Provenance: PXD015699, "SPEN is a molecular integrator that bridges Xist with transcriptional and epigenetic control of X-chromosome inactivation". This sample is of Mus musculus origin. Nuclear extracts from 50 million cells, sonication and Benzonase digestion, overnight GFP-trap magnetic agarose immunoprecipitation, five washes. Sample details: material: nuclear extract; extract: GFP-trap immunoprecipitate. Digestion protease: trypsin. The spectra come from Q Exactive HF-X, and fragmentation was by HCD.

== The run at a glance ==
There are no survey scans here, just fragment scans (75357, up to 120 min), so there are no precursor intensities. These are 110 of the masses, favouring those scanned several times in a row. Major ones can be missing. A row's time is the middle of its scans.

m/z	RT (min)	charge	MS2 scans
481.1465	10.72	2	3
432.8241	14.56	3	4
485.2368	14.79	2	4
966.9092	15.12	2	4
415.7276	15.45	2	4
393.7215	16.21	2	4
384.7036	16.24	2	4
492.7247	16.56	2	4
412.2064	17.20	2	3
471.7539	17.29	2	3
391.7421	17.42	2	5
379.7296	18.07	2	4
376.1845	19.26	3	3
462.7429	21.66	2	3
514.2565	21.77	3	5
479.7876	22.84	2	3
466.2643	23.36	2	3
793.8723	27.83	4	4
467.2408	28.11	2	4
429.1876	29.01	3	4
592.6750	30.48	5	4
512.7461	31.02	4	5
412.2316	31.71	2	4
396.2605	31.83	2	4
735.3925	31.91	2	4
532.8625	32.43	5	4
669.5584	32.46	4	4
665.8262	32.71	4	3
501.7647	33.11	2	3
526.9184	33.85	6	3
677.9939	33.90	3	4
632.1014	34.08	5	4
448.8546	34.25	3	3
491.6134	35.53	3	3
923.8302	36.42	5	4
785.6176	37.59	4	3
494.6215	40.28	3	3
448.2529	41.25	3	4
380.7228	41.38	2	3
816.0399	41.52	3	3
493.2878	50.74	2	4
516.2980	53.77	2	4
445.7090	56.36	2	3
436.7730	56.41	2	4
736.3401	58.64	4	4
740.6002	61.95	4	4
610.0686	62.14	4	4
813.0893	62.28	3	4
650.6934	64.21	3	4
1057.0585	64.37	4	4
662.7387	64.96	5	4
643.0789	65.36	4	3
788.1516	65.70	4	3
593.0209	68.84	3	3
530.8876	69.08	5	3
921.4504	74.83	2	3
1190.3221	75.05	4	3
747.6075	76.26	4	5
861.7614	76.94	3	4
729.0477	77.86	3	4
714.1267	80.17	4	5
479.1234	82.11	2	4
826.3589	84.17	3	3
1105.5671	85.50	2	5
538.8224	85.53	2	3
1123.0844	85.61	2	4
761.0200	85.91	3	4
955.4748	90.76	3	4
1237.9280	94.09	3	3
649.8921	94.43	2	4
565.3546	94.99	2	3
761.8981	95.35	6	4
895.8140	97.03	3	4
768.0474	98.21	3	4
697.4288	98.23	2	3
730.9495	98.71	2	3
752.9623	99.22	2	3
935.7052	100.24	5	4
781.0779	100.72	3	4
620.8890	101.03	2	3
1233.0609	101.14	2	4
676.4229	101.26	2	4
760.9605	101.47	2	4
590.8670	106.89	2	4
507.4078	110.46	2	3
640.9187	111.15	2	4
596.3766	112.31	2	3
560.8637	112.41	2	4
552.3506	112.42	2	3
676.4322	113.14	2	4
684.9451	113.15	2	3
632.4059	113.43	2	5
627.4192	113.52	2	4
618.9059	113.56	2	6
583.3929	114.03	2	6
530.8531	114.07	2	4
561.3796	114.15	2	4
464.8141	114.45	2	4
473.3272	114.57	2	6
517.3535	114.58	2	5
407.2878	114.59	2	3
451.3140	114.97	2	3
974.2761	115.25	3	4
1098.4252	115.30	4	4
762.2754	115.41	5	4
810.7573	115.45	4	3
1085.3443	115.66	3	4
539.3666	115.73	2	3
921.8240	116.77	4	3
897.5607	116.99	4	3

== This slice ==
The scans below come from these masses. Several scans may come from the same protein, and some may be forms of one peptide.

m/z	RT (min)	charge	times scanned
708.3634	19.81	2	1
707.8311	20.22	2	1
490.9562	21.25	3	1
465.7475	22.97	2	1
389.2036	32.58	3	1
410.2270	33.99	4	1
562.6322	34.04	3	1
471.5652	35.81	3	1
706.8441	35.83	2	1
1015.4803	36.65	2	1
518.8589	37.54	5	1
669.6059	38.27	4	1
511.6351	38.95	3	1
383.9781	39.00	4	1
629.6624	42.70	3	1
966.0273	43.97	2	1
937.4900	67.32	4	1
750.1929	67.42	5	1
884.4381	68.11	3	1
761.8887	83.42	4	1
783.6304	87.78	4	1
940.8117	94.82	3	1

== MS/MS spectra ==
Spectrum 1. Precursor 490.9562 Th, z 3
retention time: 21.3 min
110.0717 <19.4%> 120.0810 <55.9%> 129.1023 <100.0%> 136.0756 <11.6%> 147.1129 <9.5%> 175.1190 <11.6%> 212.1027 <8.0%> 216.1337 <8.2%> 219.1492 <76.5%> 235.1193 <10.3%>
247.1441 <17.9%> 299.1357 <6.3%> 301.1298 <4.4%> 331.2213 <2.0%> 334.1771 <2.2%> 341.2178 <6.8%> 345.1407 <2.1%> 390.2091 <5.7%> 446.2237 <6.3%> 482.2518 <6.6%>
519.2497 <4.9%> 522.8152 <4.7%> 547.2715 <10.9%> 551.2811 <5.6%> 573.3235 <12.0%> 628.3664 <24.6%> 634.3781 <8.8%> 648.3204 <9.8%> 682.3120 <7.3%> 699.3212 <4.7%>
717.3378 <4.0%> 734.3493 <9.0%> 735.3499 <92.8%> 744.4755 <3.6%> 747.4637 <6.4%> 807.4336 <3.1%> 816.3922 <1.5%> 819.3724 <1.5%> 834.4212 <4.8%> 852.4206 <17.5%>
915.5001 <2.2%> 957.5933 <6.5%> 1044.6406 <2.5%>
Peptide matches:
  SKPNSPILHRPPK, probability 99%
Fragment annotation: 110.0717 (H immonium) | 129.1023 (y1-H2O) | 147.1129 (y1) | 216.1337 (b2) | 341.2178 (y3) | 522.8152 (y9++) | 628.3664 (y11++) | 634.3781 (y5) | 747.4637 (y6) | 957.5933 (y8) | 1044.6406 (y9)

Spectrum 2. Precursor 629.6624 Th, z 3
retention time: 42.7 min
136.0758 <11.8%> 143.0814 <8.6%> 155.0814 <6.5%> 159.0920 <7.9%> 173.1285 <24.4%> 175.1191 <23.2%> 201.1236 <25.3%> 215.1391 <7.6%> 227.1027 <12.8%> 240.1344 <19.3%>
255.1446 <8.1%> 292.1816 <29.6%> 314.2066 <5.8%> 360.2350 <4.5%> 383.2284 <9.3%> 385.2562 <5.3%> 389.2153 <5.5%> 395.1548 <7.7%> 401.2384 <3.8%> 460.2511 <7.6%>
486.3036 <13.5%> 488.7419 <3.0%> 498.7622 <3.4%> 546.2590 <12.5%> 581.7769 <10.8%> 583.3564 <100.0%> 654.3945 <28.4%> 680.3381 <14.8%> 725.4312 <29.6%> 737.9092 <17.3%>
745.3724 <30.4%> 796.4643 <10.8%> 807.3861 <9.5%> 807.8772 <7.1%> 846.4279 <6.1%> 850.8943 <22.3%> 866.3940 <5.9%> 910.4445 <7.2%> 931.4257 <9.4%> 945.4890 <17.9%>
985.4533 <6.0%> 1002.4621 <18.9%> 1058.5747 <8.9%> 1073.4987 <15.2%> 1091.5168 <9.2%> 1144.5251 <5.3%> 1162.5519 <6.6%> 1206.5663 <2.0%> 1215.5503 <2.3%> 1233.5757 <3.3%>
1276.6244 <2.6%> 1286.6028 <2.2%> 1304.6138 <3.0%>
Peptide matches:
  EGPEPRPEGAAAAAPTLPR, probability 90%
Fragment annotation: 143.0814 (int. AA) | 155.0814 (int. GP) | 175.1191 (y1) | 215.1391 (int. TL) | 227.1027 (int. PE) | 240.1344 (int. AAP) | 255.1446 (y2-NH3) | 292.1816 (y5++) | 383.2284 (int. APTL) | 385.2562 (y3) | 395.1548 (b4-H2O) | 486.3036 (y4) | 546.2590 (b11++) | 581.7769 (b12++) | 583.3564 (y5) | 654.3945 (y6) | 725.4312 (y7) | 737.9092 (y15++) | 796.4643 (y8) | 931.4257 (b9-H2O) | 1002.4621 (b10-H2O) | 1073.4987 (b11-H2O) | 1091.5168 (b11) | 1162.5519 (b12) | 1233.5757 (b13) | 1276.6244 (a14) | 1286.6028 (b14-H2O) | 1304.6138 (b14)
Probable co-eluting peptide: SLLSLPEKEDK [z=2] - 201.1236 (b2) | 314.2066 (b3) | 401.2384 (b4) | 745.3724 (y6) | 945.4890 (y8) | 1058.5747 (y9)

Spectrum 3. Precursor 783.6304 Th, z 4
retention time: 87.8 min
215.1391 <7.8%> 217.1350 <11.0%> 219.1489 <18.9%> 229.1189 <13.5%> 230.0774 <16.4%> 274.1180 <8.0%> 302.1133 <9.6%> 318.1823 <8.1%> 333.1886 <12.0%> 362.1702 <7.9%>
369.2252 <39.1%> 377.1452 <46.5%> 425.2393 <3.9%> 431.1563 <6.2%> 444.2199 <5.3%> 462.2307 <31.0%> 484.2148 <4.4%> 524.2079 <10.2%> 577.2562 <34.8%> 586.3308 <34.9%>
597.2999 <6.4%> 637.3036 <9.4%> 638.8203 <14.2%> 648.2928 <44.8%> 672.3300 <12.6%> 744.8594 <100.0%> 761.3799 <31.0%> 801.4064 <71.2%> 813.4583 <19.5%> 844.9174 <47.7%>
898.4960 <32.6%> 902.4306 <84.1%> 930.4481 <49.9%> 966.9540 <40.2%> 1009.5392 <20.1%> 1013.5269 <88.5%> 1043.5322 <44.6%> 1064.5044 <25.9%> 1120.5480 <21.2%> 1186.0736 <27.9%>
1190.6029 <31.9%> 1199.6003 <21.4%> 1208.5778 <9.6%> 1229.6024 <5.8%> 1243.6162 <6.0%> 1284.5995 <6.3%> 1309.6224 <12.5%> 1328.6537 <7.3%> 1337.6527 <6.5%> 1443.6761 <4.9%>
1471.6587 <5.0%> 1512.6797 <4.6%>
Peptide matches:
  GELRDTILDWEDSLPDRDLMLADEASR, probability 99%
Fragment annotation: 215.1391 (int. TI) | 229.1189 (int. LD) | 274.1180 (int. DW-CO) | 302.1133 (int. DW) | 333.1886 (y3) | 431.1563 (int. DWE) | 444.2199 (y4-H2O) | 462.2307 (y4) | 484.2148 (int. PDRD) | 577.2562 (y5) | 597.2999 (int. PDRDL) | 638.8203 (y11++) | 648.2928 (y6) | 672.3300 (b6) | 744.8594 (y13++) | 761.3799 (y7) | 801.4064 (y14++) | 844.9174 (y15++) | 898.4960 (b8) | 902.4306 (y16++) | 966.9540 (y17++) | 1013.5269 (b9) | 1186.0736 (b20++) | 1199.6003 (b10) | 1328.6537 (b11) | 1443.6761 (b12)

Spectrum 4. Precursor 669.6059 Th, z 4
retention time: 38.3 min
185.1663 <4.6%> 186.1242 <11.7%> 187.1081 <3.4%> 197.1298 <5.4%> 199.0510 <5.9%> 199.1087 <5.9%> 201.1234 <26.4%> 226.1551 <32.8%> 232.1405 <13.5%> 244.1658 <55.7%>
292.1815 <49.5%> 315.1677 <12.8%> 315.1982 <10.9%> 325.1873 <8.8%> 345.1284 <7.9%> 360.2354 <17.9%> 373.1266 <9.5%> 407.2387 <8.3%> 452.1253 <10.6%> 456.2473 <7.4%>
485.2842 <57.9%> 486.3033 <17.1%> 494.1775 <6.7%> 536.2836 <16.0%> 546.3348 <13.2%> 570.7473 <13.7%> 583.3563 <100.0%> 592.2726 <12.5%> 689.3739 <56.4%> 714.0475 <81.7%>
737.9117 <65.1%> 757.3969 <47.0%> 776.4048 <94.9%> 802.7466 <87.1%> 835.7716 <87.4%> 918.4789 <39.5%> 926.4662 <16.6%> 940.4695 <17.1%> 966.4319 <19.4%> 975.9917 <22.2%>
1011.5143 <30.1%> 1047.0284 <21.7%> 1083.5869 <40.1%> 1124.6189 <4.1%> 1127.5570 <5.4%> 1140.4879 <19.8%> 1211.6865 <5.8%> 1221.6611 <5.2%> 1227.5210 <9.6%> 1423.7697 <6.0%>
Relative to scan 2, the neutral mass is about 788.43 Da heavier. Shared peaks include that scan's y4, y5, y5++ and y15++. Moved by the same mass, divided by the ion's charge: that scan's b11++ to 940.4695 (b18++ here), b12++ to 975.9917 (b19++ here).
Peptide matches:
  AVVHEPREGPEPRPEGAAAAAPTLPR, probability 99%
Fragment annotation: 199.1087 (int. PT) | 292.1815 (y5++) | 407.2387 (b4) | 486.3033 (y4) | 536.2836 (b5) | 583.3563 (y5) | 714.0475 (y21+++) | 737.9117 (y15++) | 776.4048 (b14++) | 802.7466 (y23+++) | 835.7716 (y24+++) | 918.4789 (b8) | 940.4695 (b18++) | 975.9917 (b19++) | 1011.5143 (b20++) | 1047.0284 (b21++) | 1221.6611 (y13)

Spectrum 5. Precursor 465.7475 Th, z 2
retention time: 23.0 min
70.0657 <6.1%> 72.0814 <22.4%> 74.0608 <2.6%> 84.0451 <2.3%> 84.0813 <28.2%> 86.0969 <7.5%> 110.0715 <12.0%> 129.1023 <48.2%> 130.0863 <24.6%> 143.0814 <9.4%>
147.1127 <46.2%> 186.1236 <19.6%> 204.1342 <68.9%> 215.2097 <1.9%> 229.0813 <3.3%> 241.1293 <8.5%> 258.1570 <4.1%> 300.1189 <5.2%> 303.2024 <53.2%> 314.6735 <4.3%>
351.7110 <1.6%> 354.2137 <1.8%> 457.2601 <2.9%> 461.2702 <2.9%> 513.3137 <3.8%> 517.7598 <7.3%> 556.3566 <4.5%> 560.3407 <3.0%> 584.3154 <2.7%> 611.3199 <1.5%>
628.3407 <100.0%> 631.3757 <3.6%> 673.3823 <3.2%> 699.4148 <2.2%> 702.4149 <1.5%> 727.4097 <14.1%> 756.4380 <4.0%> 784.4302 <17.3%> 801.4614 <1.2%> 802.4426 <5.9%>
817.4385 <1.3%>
Peptide matches:
  (ac)-ADAAVGKEK, probability 99%
Fragment annotation: 72.0814 (V immonium) | 84.0451 (E-H2O immonium) | 84.0813 (K-NH3 immonium) | 129.1023 (y1-H2O) | 130.0863 (y1-NH3) | 147.1127 (y1) | 229.0813 (b2) | 300.1189 (b3) | 351.7110 (y7++) | 461.2702 (y4) | 560.3407 (y5) | 631.3757 (y6) | 702.4149 (y7) | 817.4385 (y8)

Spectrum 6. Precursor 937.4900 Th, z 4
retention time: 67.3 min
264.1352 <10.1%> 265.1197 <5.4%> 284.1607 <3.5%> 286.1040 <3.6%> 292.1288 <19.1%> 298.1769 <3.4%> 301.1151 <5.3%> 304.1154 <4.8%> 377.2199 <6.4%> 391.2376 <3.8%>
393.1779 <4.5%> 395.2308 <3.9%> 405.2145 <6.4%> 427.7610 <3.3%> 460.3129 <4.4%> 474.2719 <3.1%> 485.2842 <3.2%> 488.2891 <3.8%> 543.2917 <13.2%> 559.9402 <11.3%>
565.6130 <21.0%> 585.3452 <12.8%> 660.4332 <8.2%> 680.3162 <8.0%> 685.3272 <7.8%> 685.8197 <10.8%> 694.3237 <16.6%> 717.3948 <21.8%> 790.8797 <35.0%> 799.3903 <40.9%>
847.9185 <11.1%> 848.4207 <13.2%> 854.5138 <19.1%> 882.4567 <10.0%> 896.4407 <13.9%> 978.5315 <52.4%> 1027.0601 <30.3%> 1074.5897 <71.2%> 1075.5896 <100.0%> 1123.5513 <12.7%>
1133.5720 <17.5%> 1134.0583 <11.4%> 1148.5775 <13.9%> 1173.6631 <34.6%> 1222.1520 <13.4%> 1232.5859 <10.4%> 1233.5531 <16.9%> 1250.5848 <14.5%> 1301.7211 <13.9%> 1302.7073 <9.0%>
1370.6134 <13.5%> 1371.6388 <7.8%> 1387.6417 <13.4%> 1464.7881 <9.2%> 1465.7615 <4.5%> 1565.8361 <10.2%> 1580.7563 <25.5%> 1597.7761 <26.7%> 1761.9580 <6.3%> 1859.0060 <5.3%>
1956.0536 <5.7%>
Peptide matches:
  QYLSSHSSVFNHPLPPPPPVTYQVGYGHLSTLVK, probability 99%
Fragment annotation: 264.1352 (a2) | 265.1197 (int. TY) | 292.1288 (b2) | 298.1769 (int. PVT) | 377.2199 (a3) | 391.2376 (int. PPPV) | 393.1779 (b7-H2O++) | 395.2308 (int. PPVT) | 405.2145 (b3) | 427.7610 (y8++) | 460.3129 (y4) | 488.2891 (int. PPPPV) | 565.6130 (b15+++) | 660.4332 (y6) | 685.3272 (b12-H2O++) | 685.8197 (b12-NH3++) | 694.3237 (b12++) | 717.3948 (y20+++) | 790.8797 (b14-NH3++) | 799.3903 (b14++) | 847.9185 (b15++) | 848.4207 (b15++ isotope) | 854.5138 (y8) | 896.4407 (b16++) | 978.5315 (y18++) | 1027.0601 (y19++) | 1074.5897 (y10) | 1075.5896 (y20++) | 1133.5720 (b21-NH3++) | 1173.6631 (y11) | 1232.5859 (b11-H2O) | 1233.5531 (b11-NH3) | 1250.5848 (b11) | 1301.7211 (y12) | 1370.6134 (b12-NH3) | 1387.6417 (b12) | 1464.7881 (y13) | 1565.8361 (y14) | 1580.7563 (b14-NH3) | 1597.7761 (b14) | 1761.9580 (y16) | 1859.0060 (y17) | 1956.0536 (y18)

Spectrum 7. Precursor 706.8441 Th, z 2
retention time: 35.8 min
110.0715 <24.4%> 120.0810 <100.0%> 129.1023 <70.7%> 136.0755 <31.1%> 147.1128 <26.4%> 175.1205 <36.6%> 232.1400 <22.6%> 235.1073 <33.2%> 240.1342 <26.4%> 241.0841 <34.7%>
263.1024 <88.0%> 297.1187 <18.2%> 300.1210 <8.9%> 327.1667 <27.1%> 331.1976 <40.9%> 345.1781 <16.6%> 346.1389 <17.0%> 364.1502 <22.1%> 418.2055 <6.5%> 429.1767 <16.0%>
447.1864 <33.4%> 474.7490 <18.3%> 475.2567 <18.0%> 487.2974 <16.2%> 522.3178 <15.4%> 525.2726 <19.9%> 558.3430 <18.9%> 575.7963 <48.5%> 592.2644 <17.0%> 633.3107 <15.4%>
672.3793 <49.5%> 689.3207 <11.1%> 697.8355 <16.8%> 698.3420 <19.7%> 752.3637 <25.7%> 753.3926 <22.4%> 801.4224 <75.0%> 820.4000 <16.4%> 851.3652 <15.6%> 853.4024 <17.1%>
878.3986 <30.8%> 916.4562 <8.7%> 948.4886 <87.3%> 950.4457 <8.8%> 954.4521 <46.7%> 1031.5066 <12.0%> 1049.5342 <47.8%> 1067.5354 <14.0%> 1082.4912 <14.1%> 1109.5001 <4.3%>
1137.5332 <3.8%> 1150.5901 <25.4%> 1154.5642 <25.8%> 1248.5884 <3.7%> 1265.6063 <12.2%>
Peptide matches:
  FDTTFENARPSK, probability 99%
Fragment annotation: 120.0810 (F immonium) | 129.1023 (y1-H2O) | 147.1128 (y1) | 235.1073 (a2) | 263.1024 (b2) | 331.1976 (y3) | 346.1389 (b3-H2O) | 364.1502 (b3) | 447.1864 (b4-H2O) | 474.7490 (y8++) | 487.2974 (y4) | 525.2726 (y9++) | 575.7963 (y10++) | 633.3107 (y11++) | 672.3793 (y6) | 697.8355 (precursor-H2O++) | 698.3420 (precursor-H2O++ isotope) | 801.4224 (y7) | 948.4886 (y8) | 1049.5342 (y9) | 1082.4912 (b9) | 1150.5901 (y10) | 1265.6063 (y11)

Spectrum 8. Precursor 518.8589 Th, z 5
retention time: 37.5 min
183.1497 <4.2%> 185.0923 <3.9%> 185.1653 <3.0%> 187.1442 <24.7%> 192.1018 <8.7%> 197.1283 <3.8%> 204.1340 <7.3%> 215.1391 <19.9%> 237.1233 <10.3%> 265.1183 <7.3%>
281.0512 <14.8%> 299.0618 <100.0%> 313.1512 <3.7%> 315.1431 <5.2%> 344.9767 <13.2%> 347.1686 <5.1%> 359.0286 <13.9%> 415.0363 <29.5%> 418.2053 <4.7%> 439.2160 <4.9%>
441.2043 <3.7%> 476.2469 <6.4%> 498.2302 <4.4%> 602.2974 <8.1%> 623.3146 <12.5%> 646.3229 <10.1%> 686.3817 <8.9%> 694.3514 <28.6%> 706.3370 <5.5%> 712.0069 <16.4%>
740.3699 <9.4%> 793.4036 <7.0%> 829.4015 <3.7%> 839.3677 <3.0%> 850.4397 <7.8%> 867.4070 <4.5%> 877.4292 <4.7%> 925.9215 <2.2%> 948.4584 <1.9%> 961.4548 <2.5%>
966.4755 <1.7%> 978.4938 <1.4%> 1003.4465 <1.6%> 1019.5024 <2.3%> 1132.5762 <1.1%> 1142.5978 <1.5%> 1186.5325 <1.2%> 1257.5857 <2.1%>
Peptide matches:
  LETLDVDTRDHYLAAHAEQQHK, probability 90%
Fragment annotation: 215.1391 (a2) | 439.2160 (y7++) | 602.2974 (y15+++) | 712.0069 (y18+++) | 740.3699 (y6) | 877.4292 (y7) | 948.4584 (y8) | 961.4548 (b17++) | 1019.5024 (y9) | 1132.5762 (y10)

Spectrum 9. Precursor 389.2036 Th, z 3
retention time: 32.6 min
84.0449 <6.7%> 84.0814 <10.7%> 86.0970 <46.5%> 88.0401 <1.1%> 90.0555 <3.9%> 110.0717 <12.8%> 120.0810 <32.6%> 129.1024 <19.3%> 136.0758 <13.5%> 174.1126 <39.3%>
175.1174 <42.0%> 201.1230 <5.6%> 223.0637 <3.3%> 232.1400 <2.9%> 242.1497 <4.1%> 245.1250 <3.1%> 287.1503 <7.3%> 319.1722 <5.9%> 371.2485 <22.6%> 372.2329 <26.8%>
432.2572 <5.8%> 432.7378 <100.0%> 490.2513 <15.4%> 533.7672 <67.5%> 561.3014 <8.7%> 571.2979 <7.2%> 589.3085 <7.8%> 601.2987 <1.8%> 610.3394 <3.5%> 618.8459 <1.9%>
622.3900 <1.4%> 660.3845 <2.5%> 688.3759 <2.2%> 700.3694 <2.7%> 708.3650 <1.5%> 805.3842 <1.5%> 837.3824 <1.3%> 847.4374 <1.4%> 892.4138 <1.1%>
Peptide matches:
  VSDFRELGSR, probability 99%
Fragment annotation: 84.0449 (E-H2O immonium) | 86.0970 (L/I immonium) | 88.0401 (D immonium) | 120.0810 (F immonium) | 175.1174 (y1) | 245.1250 (y2-NH3) | 319.1722 (y3) | 432.2572 (y4) | 432.7378 (y7++) | 490.2513 (y8++) | 533.7672 (y9++) | 561.3014 (y5) | 700.3694 (y6-NH3) | 847.4374 (b7)

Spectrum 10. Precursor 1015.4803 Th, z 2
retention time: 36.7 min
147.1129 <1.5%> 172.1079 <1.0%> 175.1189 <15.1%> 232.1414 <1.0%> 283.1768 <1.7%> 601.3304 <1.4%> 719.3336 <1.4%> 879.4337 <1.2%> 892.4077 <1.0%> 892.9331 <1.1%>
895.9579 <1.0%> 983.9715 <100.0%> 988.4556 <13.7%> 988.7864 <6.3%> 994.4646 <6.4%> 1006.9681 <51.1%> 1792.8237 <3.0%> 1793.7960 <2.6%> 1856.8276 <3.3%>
Peptide matches: not identified

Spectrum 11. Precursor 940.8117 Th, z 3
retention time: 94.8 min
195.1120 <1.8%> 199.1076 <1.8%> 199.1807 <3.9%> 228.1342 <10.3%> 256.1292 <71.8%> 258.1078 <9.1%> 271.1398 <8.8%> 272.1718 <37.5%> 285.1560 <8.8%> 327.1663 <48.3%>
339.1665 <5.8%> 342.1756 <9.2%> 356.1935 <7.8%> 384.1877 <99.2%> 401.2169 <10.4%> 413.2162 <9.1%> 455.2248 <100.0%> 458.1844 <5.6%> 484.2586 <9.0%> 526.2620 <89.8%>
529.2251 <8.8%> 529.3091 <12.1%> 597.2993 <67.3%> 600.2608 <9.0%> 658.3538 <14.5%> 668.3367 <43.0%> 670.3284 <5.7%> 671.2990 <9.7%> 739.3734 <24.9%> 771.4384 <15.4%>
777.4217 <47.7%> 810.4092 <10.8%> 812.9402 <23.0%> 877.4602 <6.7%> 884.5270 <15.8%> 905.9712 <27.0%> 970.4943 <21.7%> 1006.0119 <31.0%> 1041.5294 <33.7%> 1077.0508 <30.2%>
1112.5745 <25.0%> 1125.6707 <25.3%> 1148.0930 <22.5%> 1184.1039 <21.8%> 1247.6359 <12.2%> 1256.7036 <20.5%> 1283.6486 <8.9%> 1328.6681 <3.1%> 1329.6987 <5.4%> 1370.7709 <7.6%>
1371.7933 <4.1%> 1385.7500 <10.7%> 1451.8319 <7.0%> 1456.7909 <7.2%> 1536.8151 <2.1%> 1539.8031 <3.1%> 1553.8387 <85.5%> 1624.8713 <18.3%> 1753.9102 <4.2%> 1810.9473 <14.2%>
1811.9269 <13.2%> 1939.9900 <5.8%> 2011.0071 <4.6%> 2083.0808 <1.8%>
Peptide matches:
  (ac)-AAAAGAAAAAAAEGEAPAEMGALLLEKEPR, probability 99%
Fragment annotation: 228.1342 (a3) | 256.1292 (b3) | 258.1078 (int. AEG) | 271.1398 (int. AAAG) | 272.1718 (y2) | 285.1560 (int. AAAA) | 327.1663 (b4) | 356.1935 (a5) | 384.1877 (b5) | 401.2169 (y3) | 455.2248 (b6) | 526.2620 (b7) | 529.3091 (y4) | 597.2993 (b8) | 658.3538 (y5) | 668.3367 (b9) | 739.3734 (b10) | 771.4384 (y6) | 777.4217 (y14++) | 810.4092 (b11) | 812.9402 (y15++) | 877.4602 (y16++) | 884.5270 (y7) | 905.9712 (y17++) | 970.4943 (y18++) | 1006.0119 (y19++) | 1041.5294 (y20++) | 1077.0508 (y21++) | 1112.5745 (y22++) | 1125.6707 (y10) | 1148.0930 (y23++) | 1247.6359 (y26++) | 1256.7036 (y11) | 1385.7500 (y12) | 1456.7909 (y13) | 1536.8151 (y14-NH3) | 1553.8387 (y14) | 1624.8713 (y15) | 1753.9102 (y16) | 1810.9473 (y17) | 1939.9900 (y18) | 2011.0071 (y19)

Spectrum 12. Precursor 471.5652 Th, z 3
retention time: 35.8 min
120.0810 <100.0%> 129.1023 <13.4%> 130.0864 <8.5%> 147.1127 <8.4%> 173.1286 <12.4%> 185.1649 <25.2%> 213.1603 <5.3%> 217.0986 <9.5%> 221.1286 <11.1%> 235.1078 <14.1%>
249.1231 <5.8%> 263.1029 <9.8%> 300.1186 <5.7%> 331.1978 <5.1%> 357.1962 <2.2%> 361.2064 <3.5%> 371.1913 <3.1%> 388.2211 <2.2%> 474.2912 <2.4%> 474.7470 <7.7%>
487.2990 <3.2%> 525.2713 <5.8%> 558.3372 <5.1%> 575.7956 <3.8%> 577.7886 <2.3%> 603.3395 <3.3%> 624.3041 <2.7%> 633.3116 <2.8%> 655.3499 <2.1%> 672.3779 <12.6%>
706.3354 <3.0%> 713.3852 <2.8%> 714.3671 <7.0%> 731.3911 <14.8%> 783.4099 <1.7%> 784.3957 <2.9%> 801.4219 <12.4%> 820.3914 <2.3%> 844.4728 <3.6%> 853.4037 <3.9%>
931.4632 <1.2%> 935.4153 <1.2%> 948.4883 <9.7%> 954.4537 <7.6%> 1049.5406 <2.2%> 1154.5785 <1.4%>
Same neutral mass as scan 7, at another charge and at about the same time. Recurring here: scan 7's y6, y7, y8, y8++, y9, y9++, y10++ and y11++.
Peptide matches:
  FDTTFENARPSK, probability 99%
Fragment annotation: 120.0810 (F immonium) | 129.1023 (y1-H2O) | 130.0864 (y1-NH3) | 147.1127 (y1) | 221.1286 (int. TF-CO) | 235.1078 (a2) | 249.1231 (int. TF) | 263.1029 (b2) | 331.1978 (y3) | 474.7470 (y8++) | 487.2990 (y4) | 525.2713 (y9++) | 558.3372 (y5) | 575.7956 (y10++) | 624.3041 (y11-H2O++) | 633.3116 (y11++) | 655.3499 (y6-NH3) | 672.3779 (y6) | 783.4099 (y7-H2O) | 784.3957 (y7-NH3) | 801.4219 (y7) | 931.4632 (y8-NH3) | 948.4883 (y8) | 1049.5406 (y9)
Probable co-eluting peptide: VIQEIVDK [z=2] - 213.1603 (b2) | 361.2064 (y3) | 474.2912 (y4) | 603.3395 (y5) | 731.3911 (y6) | 844.4728 (y7)

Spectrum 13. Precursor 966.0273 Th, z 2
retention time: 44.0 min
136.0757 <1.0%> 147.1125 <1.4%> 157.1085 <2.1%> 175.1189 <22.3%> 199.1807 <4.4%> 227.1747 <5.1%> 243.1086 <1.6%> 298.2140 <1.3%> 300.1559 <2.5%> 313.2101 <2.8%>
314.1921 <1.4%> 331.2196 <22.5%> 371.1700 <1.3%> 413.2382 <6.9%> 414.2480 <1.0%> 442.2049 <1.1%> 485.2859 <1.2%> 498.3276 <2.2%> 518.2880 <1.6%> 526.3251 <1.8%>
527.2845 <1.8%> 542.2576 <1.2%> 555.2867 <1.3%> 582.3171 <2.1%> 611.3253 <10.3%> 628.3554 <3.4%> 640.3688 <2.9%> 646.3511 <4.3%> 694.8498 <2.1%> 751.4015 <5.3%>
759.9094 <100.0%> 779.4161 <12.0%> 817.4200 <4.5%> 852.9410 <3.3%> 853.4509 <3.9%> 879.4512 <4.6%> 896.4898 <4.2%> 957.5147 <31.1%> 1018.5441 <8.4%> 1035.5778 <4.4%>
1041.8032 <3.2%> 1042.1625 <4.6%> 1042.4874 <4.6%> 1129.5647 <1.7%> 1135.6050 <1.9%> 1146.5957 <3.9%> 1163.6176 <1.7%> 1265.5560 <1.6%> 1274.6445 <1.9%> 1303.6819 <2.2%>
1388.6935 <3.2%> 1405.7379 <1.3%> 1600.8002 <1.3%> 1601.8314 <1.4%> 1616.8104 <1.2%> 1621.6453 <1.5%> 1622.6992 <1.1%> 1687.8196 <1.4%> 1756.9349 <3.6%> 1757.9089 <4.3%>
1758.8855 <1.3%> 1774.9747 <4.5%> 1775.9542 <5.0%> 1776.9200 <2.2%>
Peptide matches:
  ILADLNQQAPAPAPAERR, probability 99%
Fragment annotation: 157.1085 (y1-H2O) | 175.1189 (y1) | 199.1807 (a2) | 227.1747 (b2) | 243.1086 (int. NQ) | 298.2140 (b3) | 300.1559 (int. LAD) | 313.2101 (y2-H2O) | 314.1921 (y2-NH3) | 331.2196 (y2) | 371.1700 (int. NQQ) | 413.2382 (b4) | 442.2049 (int. NQQA) | 498.3276 (a5) | 518.2880 (y10++) | 526.3251 (b5) | 582.3171 (y11++) | 611.3253 (y5-NH3) | 628.3554 (y5) | 640.3688 (b6) | 646.3511 (y12++) | 694.8498 (y13-NH3++) | 751.4015 (b7-NH3) | 759.9094 (y14++) | 779.4161 (y7-NH3) | 817.4200 (y15++) | 852.9410 (y16++) | 879.4512 (b8-NH3) | 896.4898 (b8) | 957.5147 (precursor-NH3++) | 1018.5441 (y10-NH3) | 1035.5778 (y10) | 1135.6050 (b11) | 1146.5957 (y11-NH3) | 1163.6176 (y11) | 1274.6445 (y12-NH3) | 1303.6819 (b13) | 1388.6935 (y13-NH3) | 1405.7379 (y13) | 1616.8104 (y15-NH3) | 1687.8196 (y16-NH3) | 1756.9349 (b17)

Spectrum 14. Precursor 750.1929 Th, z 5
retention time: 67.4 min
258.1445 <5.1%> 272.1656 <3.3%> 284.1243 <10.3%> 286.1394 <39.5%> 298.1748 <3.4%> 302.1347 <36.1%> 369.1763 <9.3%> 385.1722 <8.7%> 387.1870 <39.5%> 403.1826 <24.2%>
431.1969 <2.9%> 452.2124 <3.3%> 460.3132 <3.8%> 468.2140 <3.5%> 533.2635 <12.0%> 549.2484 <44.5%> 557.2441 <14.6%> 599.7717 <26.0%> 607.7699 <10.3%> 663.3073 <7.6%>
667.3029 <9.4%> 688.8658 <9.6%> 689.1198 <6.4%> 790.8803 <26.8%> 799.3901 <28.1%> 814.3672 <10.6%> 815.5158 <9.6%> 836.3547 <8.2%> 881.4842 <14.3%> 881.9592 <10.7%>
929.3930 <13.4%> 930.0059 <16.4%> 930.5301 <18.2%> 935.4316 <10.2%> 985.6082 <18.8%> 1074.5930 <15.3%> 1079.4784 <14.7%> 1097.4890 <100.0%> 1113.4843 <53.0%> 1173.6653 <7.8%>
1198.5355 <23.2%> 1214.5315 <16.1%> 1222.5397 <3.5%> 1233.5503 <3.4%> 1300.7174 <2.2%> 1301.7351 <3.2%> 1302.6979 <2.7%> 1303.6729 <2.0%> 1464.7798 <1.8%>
Same neutral mass as scan 6, at another charge and at about the same time. Shared peaks include scan 6's b14++, y4, y10, y11, y12 and y13.
Peptide matches:
  QYLSSHSSVFNHPLPPPPPVTYQVGYGHLSTLVK, probability 60%
  another sequence or form, probability 40%
Fragment annotation: 460.3132 (y4) | 533.2635 (b14+++) | 790.8803 (b14-NH3++) | 799.3901 (b14++) | 881.4842 (y16++) | 930.0059 (y17++) | 1074.5930 (y10) | 1173.6653 (y11) | 1233.5503 (b11-NH3) | 1301.7351 (y12) | 1464.7798 (y13)

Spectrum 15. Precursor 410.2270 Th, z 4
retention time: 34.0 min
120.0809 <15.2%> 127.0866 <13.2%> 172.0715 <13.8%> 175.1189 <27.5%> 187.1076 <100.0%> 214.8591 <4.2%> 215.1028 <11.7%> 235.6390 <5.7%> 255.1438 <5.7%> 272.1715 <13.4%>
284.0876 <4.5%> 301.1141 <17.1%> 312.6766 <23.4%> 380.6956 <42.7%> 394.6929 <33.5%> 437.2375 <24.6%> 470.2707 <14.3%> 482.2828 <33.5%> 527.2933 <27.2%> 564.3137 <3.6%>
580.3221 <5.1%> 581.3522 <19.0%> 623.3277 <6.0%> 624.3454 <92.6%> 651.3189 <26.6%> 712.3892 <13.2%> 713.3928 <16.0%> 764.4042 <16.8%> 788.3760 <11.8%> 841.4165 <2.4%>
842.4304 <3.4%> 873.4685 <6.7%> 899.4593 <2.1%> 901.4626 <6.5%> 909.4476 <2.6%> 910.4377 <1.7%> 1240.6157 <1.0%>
Peptide matches:
  LGDRPPGAHLPGPTPR, probability 90%
Fragment annotation: 175.1189 (y1) | 235.6390 (y4++) | 255.1438 (y2-NH3) | 272.1715 (y2) | 312.6766 (y6++) | 470.2707 (y4) | 527.2933 (y5) | 624.3454 (y6) | 764.4042 (b8) | 873.4685 (a9) | 901.4626 (b9)

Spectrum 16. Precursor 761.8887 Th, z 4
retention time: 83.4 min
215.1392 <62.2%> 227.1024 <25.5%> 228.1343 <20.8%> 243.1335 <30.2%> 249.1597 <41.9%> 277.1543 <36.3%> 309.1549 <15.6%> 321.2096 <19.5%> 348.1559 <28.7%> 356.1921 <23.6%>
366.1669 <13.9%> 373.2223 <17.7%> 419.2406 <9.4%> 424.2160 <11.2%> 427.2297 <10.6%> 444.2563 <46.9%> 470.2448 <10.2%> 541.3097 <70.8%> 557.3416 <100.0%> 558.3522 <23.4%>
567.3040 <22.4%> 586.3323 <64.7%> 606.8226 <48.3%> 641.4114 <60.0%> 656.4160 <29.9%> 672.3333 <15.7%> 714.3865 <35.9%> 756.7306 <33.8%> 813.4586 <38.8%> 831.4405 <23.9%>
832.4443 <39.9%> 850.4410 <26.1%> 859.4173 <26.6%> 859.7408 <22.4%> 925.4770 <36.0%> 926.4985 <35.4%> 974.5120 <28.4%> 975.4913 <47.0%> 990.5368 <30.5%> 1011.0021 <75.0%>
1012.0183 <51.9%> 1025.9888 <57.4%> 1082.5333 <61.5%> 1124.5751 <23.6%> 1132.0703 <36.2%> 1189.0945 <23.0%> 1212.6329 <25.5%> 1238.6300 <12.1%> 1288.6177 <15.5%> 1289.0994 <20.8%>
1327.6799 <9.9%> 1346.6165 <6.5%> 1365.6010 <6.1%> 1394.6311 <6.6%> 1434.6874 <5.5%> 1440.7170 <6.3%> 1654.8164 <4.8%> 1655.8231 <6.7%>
Peptide matches: no reliable match

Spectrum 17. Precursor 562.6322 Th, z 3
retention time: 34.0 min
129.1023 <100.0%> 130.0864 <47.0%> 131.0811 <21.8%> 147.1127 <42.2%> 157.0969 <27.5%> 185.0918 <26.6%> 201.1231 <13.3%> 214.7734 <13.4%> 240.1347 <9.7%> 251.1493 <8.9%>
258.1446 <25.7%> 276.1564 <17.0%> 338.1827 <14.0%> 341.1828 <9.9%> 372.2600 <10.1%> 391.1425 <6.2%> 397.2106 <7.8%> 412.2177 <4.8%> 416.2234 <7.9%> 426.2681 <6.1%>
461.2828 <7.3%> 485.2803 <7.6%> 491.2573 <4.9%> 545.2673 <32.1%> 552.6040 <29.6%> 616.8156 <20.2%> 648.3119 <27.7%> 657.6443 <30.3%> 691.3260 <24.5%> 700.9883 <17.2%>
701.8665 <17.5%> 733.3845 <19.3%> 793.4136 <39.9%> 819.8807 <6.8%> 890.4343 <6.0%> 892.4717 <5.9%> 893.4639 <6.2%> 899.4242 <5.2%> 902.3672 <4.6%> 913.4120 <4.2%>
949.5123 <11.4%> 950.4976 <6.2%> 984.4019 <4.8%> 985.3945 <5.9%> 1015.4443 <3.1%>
Peptide matches:
  SPVGLGPEGVSSASSARK, probability 99%
Fragment annotation: 129.1023 (y1-H2O) | 130.0864 (y1-NH3) | 147.1127 (y1) | 157.0969 (a2) | 185.0918 (b2) | 341.1828 (b4) | 397.2106 (y8++) | 461.2828 (y4) | 616.8156 (y13++) | 701.8665 (y15++) | 793.4136 (y8) | 892.4717 (y9) | 893.4639 (b10) | 949.5123 (y10)

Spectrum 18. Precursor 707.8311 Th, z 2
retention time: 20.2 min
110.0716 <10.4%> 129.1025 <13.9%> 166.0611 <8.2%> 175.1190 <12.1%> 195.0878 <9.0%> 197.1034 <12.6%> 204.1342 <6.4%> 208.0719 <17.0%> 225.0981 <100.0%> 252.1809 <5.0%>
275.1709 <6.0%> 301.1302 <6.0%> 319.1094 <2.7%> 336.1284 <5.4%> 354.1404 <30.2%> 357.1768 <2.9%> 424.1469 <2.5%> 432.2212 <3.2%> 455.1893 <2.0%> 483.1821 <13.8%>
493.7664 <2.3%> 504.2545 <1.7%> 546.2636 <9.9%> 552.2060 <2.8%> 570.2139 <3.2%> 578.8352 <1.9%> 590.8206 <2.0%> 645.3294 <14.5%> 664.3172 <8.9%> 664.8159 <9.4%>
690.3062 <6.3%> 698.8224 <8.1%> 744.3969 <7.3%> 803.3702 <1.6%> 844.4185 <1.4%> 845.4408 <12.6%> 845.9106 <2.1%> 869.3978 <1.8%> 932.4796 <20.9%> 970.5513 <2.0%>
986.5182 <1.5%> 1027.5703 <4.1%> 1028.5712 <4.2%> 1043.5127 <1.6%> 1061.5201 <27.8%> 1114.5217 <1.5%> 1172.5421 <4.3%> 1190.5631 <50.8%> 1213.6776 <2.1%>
Peptide matches:
  SHEESTVVNQER, probability 99%
Fragment annotation: 110.0716 (H immonium) | 175.1190 (y1) | 197.1034 (a2) | 225.0981 (b2) | 336.1284 (b3-H2O) | 354.1404 (b3) | 432.2212 (y3) | 455.1893 (a4) | 483.1821 (b4) | 546.2636 (y4) | 552.2060 (b5-H2O) | 570.2139 (b5) | 645.3294 (y5) | 664.3172 (y11++) | 664.8159 (y11++ isotope) | 698.8224 (precursor-H2O++) | 744.3969 (y6) | 845.4408 (y7) | 869.3978 (b8) | 932.4796 (y8) | 1043.5127 (y9-H2O) | 1061.5201 (y9) | 1172.5421 (y10-H2O) | 1190.5631 (y10)

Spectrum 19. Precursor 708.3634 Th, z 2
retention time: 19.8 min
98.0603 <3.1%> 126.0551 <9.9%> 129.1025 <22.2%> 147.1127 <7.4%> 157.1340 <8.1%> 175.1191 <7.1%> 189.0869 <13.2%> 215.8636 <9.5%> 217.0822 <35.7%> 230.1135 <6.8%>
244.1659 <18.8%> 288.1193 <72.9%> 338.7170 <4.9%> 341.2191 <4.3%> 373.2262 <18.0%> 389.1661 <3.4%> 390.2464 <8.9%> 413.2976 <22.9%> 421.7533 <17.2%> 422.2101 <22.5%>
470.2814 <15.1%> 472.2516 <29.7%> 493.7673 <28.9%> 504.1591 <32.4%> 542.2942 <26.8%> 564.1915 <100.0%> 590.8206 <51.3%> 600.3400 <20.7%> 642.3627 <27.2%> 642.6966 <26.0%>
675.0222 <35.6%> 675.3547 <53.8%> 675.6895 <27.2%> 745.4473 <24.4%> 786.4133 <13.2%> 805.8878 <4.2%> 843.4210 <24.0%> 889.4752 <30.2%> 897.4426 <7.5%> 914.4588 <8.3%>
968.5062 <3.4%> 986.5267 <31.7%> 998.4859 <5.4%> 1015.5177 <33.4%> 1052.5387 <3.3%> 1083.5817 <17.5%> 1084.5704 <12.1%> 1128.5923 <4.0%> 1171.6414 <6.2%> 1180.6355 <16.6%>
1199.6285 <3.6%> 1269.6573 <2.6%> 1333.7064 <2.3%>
Peptide matches:
  SEAITQADKPNNK, probability 99%
Fragment annotation: 129.1025 (y1-H2O) | 147.1127 (y1) | 189.0869 (a2) | 217.0822 (b2) | 288.1193 (b3) | 472.2516 (y4) | 600.3400 (y5) | 786.4133 (y7) | 897.4426 (y8-NH3) | 914.4588 (y8) | 998.4859 (y9-NH3) | 1015.5177 (y9) | 1128.5923 (y10) | 1199.6285 (y11)

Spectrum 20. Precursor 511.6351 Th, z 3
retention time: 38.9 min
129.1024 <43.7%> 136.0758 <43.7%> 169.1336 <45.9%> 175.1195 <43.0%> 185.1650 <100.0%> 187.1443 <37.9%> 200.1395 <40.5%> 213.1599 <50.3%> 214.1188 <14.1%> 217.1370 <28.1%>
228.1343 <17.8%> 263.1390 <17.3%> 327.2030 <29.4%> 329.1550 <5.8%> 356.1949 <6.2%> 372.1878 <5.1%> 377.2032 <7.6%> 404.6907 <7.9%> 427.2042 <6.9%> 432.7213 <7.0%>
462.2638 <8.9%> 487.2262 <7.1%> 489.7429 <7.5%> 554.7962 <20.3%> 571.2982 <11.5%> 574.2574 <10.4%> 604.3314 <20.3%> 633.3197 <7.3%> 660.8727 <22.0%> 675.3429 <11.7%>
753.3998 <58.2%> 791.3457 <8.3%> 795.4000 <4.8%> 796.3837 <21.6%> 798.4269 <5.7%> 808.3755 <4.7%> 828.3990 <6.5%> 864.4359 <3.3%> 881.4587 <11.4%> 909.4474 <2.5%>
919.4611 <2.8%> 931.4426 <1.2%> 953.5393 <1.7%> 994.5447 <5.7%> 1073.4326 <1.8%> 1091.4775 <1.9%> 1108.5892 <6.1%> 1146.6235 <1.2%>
Peptide matches:
  LVIVNLQPTKHDR, probability 99%
Fragment annotation: 175.1195 (y1) | 185.1650 (a2) | 200.1395 (int. NL-CO) | 213.1599 (b2) | 214.1188 (int. VN) | 228.1343 (int. NL) | 327.2030 (int. IVN) | 356.1949 (int. NLQ) | 377.2032 (y6++) | 427.2042 (y3) | 432.7213 (y7-NH3++) | 554.7962 (y9++) | 604.3314 (y10++) | 660.8727 (y11++) | 753.3998 (y6) | 864.4359 (y7-NH3) | 881.4587 (y7) | 994.5447 (y8) | 1108.5892 (y9)

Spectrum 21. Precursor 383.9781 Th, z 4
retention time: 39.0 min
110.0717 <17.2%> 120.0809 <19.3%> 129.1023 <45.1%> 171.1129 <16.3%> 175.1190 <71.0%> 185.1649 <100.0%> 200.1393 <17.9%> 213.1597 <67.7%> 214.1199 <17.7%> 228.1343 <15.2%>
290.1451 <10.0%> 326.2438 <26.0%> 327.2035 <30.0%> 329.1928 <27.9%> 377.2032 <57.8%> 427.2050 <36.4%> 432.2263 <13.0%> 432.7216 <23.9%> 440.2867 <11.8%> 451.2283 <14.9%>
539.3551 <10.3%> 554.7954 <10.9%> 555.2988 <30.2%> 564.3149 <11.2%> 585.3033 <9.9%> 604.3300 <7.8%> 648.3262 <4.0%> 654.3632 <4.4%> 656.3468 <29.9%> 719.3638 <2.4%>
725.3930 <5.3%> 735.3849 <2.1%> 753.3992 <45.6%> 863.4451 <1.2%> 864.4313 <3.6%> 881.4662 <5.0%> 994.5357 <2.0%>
Same neutral mass as scan 20, at another charge and at about the same time. Recurring here: that scan's y1, y3, y6, y6++, y7, y8, y9++ and y10++.
Peptide matches:
  LVIVNLQPTKHDR, probability 99%
Fragment annotation: 110.0717 (H immonium) | 175.1190 (y1) | 185.1649 (a2) | 200.1393 (int. NL-CO) | 213.1597 (b2) | 214.1199 (int. VN) | 228.1343 (int. NL) | 290.1451 (y2) | 326.2438 (b3) | 327.2035 (int. IVN) | 377.2032 (y6++) | 427.2050 (y3) | 432.2263 (y7-H2O++) | 432.7216 (y7-NH3++) | 440.2867 (int. IVNL) | 539.3551 (b5) | 554.7954 (y9++) | 555.2988 (y4) | 604.3300 (y10++) | 656.3468 (y5) | 735.3849 (y6-H2O) | 753.3992 (y6) | 863.4451 (y7-H2O) | 864.4313 (y7-NH3) | 881.4662 (y7) | 994.5357 (y8)

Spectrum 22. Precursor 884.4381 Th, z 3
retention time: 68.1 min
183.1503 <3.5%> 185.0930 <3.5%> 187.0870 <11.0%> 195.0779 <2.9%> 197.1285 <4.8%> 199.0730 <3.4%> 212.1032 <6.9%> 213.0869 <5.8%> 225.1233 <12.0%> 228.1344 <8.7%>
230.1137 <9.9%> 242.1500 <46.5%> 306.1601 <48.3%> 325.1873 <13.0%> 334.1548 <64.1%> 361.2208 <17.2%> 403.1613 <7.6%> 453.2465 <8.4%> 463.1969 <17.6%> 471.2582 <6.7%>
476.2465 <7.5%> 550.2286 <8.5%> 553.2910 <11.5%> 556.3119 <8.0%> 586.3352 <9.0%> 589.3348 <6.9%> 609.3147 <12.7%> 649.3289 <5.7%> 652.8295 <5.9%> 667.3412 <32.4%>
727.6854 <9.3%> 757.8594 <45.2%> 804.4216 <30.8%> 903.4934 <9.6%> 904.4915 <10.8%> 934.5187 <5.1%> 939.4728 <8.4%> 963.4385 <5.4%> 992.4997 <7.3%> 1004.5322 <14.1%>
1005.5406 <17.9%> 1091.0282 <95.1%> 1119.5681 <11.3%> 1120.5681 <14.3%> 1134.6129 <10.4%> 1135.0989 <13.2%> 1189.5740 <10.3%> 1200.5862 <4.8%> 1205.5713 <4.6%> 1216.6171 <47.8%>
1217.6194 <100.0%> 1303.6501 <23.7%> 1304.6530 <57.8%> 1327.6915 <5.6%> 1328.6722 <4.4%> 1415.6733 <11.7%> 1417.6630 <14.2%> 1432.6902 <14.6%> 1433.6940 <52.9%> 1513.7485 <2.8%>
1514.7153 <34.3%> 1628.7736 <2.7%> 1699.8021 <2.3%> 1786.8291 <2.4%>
Peptide matches:
  LQTQPPSLSGQPPMYSGTLDCFRK, probability 90%
Fragment annotation: 185.0930 (int. PS) | 212.1032 (int. QT-H2O) | 225.1233 (b2-NH3) | 230.1137 (int. QT) | 242.1500 (b2) | 325.1873 (b3-H2O) | 453.2465 (b4-H2O) | 471.2582 (b4) | 553.2910 (y4) | 757.8594 (y13++) | 939.4728 (y8) | 992.4997 (b10-NH3) | 1091.0282 (y20++) | 1119.5681 (b11-H2O) | 1120.5681 (b11-NH3) | 1189.5740 (y10) | 1205.5713 (y22++) | 1217.6194 (b12-NH3) | 1417.6630 (y12) | 1514.7153 (y13) | 1699.8021 (y15) | 1786.8291 (y16)
Probable co-eluting peptide: FWESPDTVSQLDSVR [z=2] - 334.1548 (b2) | 361.2208 (y3) | 463.1969 (b3) | 476.2465 (y4) | 550.2286 (b4) | 589.3348 (y5) | 804.4216 (y7) | 903.4934 (y8) | 1004.5322 (y9) | 1216.6171 (y11) | 1303.6501 (y12) | 1432.6902 (y13)

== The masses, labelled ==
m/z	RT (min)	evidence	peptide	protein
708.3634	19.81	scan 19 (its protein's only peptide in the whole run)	SEAITQADKPNNK	Ing1 (rests on one peptide)
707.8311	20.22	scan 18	SHEESTVVNQER	Ticrr
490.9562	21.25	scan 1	SKPNSPILHRPPK	Sirt6
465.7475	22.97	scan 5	(ac)-ADAAVGKEK	Chrac1
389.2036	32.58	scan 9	VSDFRELGSR	Ticrr
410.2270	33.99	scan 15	LGDRPPGAHLPGPTPR	Ticrr
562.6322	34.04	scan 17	SPVGLGPEGVSSASSARK	Ccnt2
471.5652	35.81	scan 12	FDTTFENARPSK	Sirt6
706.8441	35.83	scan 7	FDTTFENARPSK	Sirt6
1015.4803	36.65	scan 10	not assigned	-
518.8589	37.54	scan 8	LETLDVDTRDHYLAAHAEQQHK	Ccnt2
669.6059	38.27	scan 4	AVVHEPREGPEPRPEGAAAAAPTLPR	Klf13
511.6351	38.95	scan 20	LVIVNLQPTKHDR	Sirt6
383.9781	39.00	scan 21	LVIVNLQPTKHDR	Sirt6
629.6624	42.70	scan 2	EGPEPRPEGAAAAAPTLPR	Klf13
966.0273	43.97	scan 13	ILADLNQQAPAPAPAERR	Klf13
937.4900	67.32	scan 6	QYLSSHSSVFNHPLPPPPPVTYQVGYGHLSTLVK	Ccnt2
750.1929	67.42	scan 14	QYLSSHSSVFNHPLPPPPPVTYQVGYGHLSTLVK (uncertain)	Ccnt2, if the peptide is right
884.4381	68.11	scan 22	LQTQPPSLSGQPPMYSGTLDCFRK	Slc25a20
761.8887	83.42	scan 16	not assigned	-
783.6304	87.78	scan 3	GELRDTILDWEDSLPDRDLMLADEASR	Sirt6
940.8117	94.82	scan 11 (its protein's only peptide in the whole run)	(ac)-AAAAGAAAAAAAEGEAPAEMGALLLEKEPR	Ehmt2 (rests on one peptide)

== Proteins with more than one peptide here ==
- Scans 1, 3, 7, 12, 20 and 21: 4 peptides of NAD-dependent protein deacylase sirtuin-6 (Sirt6, P59941). These scans cover residues 82-93, 179-205, 236-248 and 313-325 of its 334 residues.
- Scans 2, 4 and 13: 3 peptides of Krueppel-like factor 13 (Klf13, Q9JJZ6). These scans cover residues 22-47 and 66-83 of its 289 residues.
- Scans 6, 8 and 17: 3 peptides of Cyclin-T2 (Ccnt2, Q7TQK0). These scans cover residues 442-463, 596-613 and 646-679 of its 723 residues. Scan 14 may belong here too.
- Scans 9, 15 and 18: 3 peptides of Treslin (Ticrr, Q8BQ33). These scans cover residues 62-71, 84-99 and 545-556 of its 1889 residues.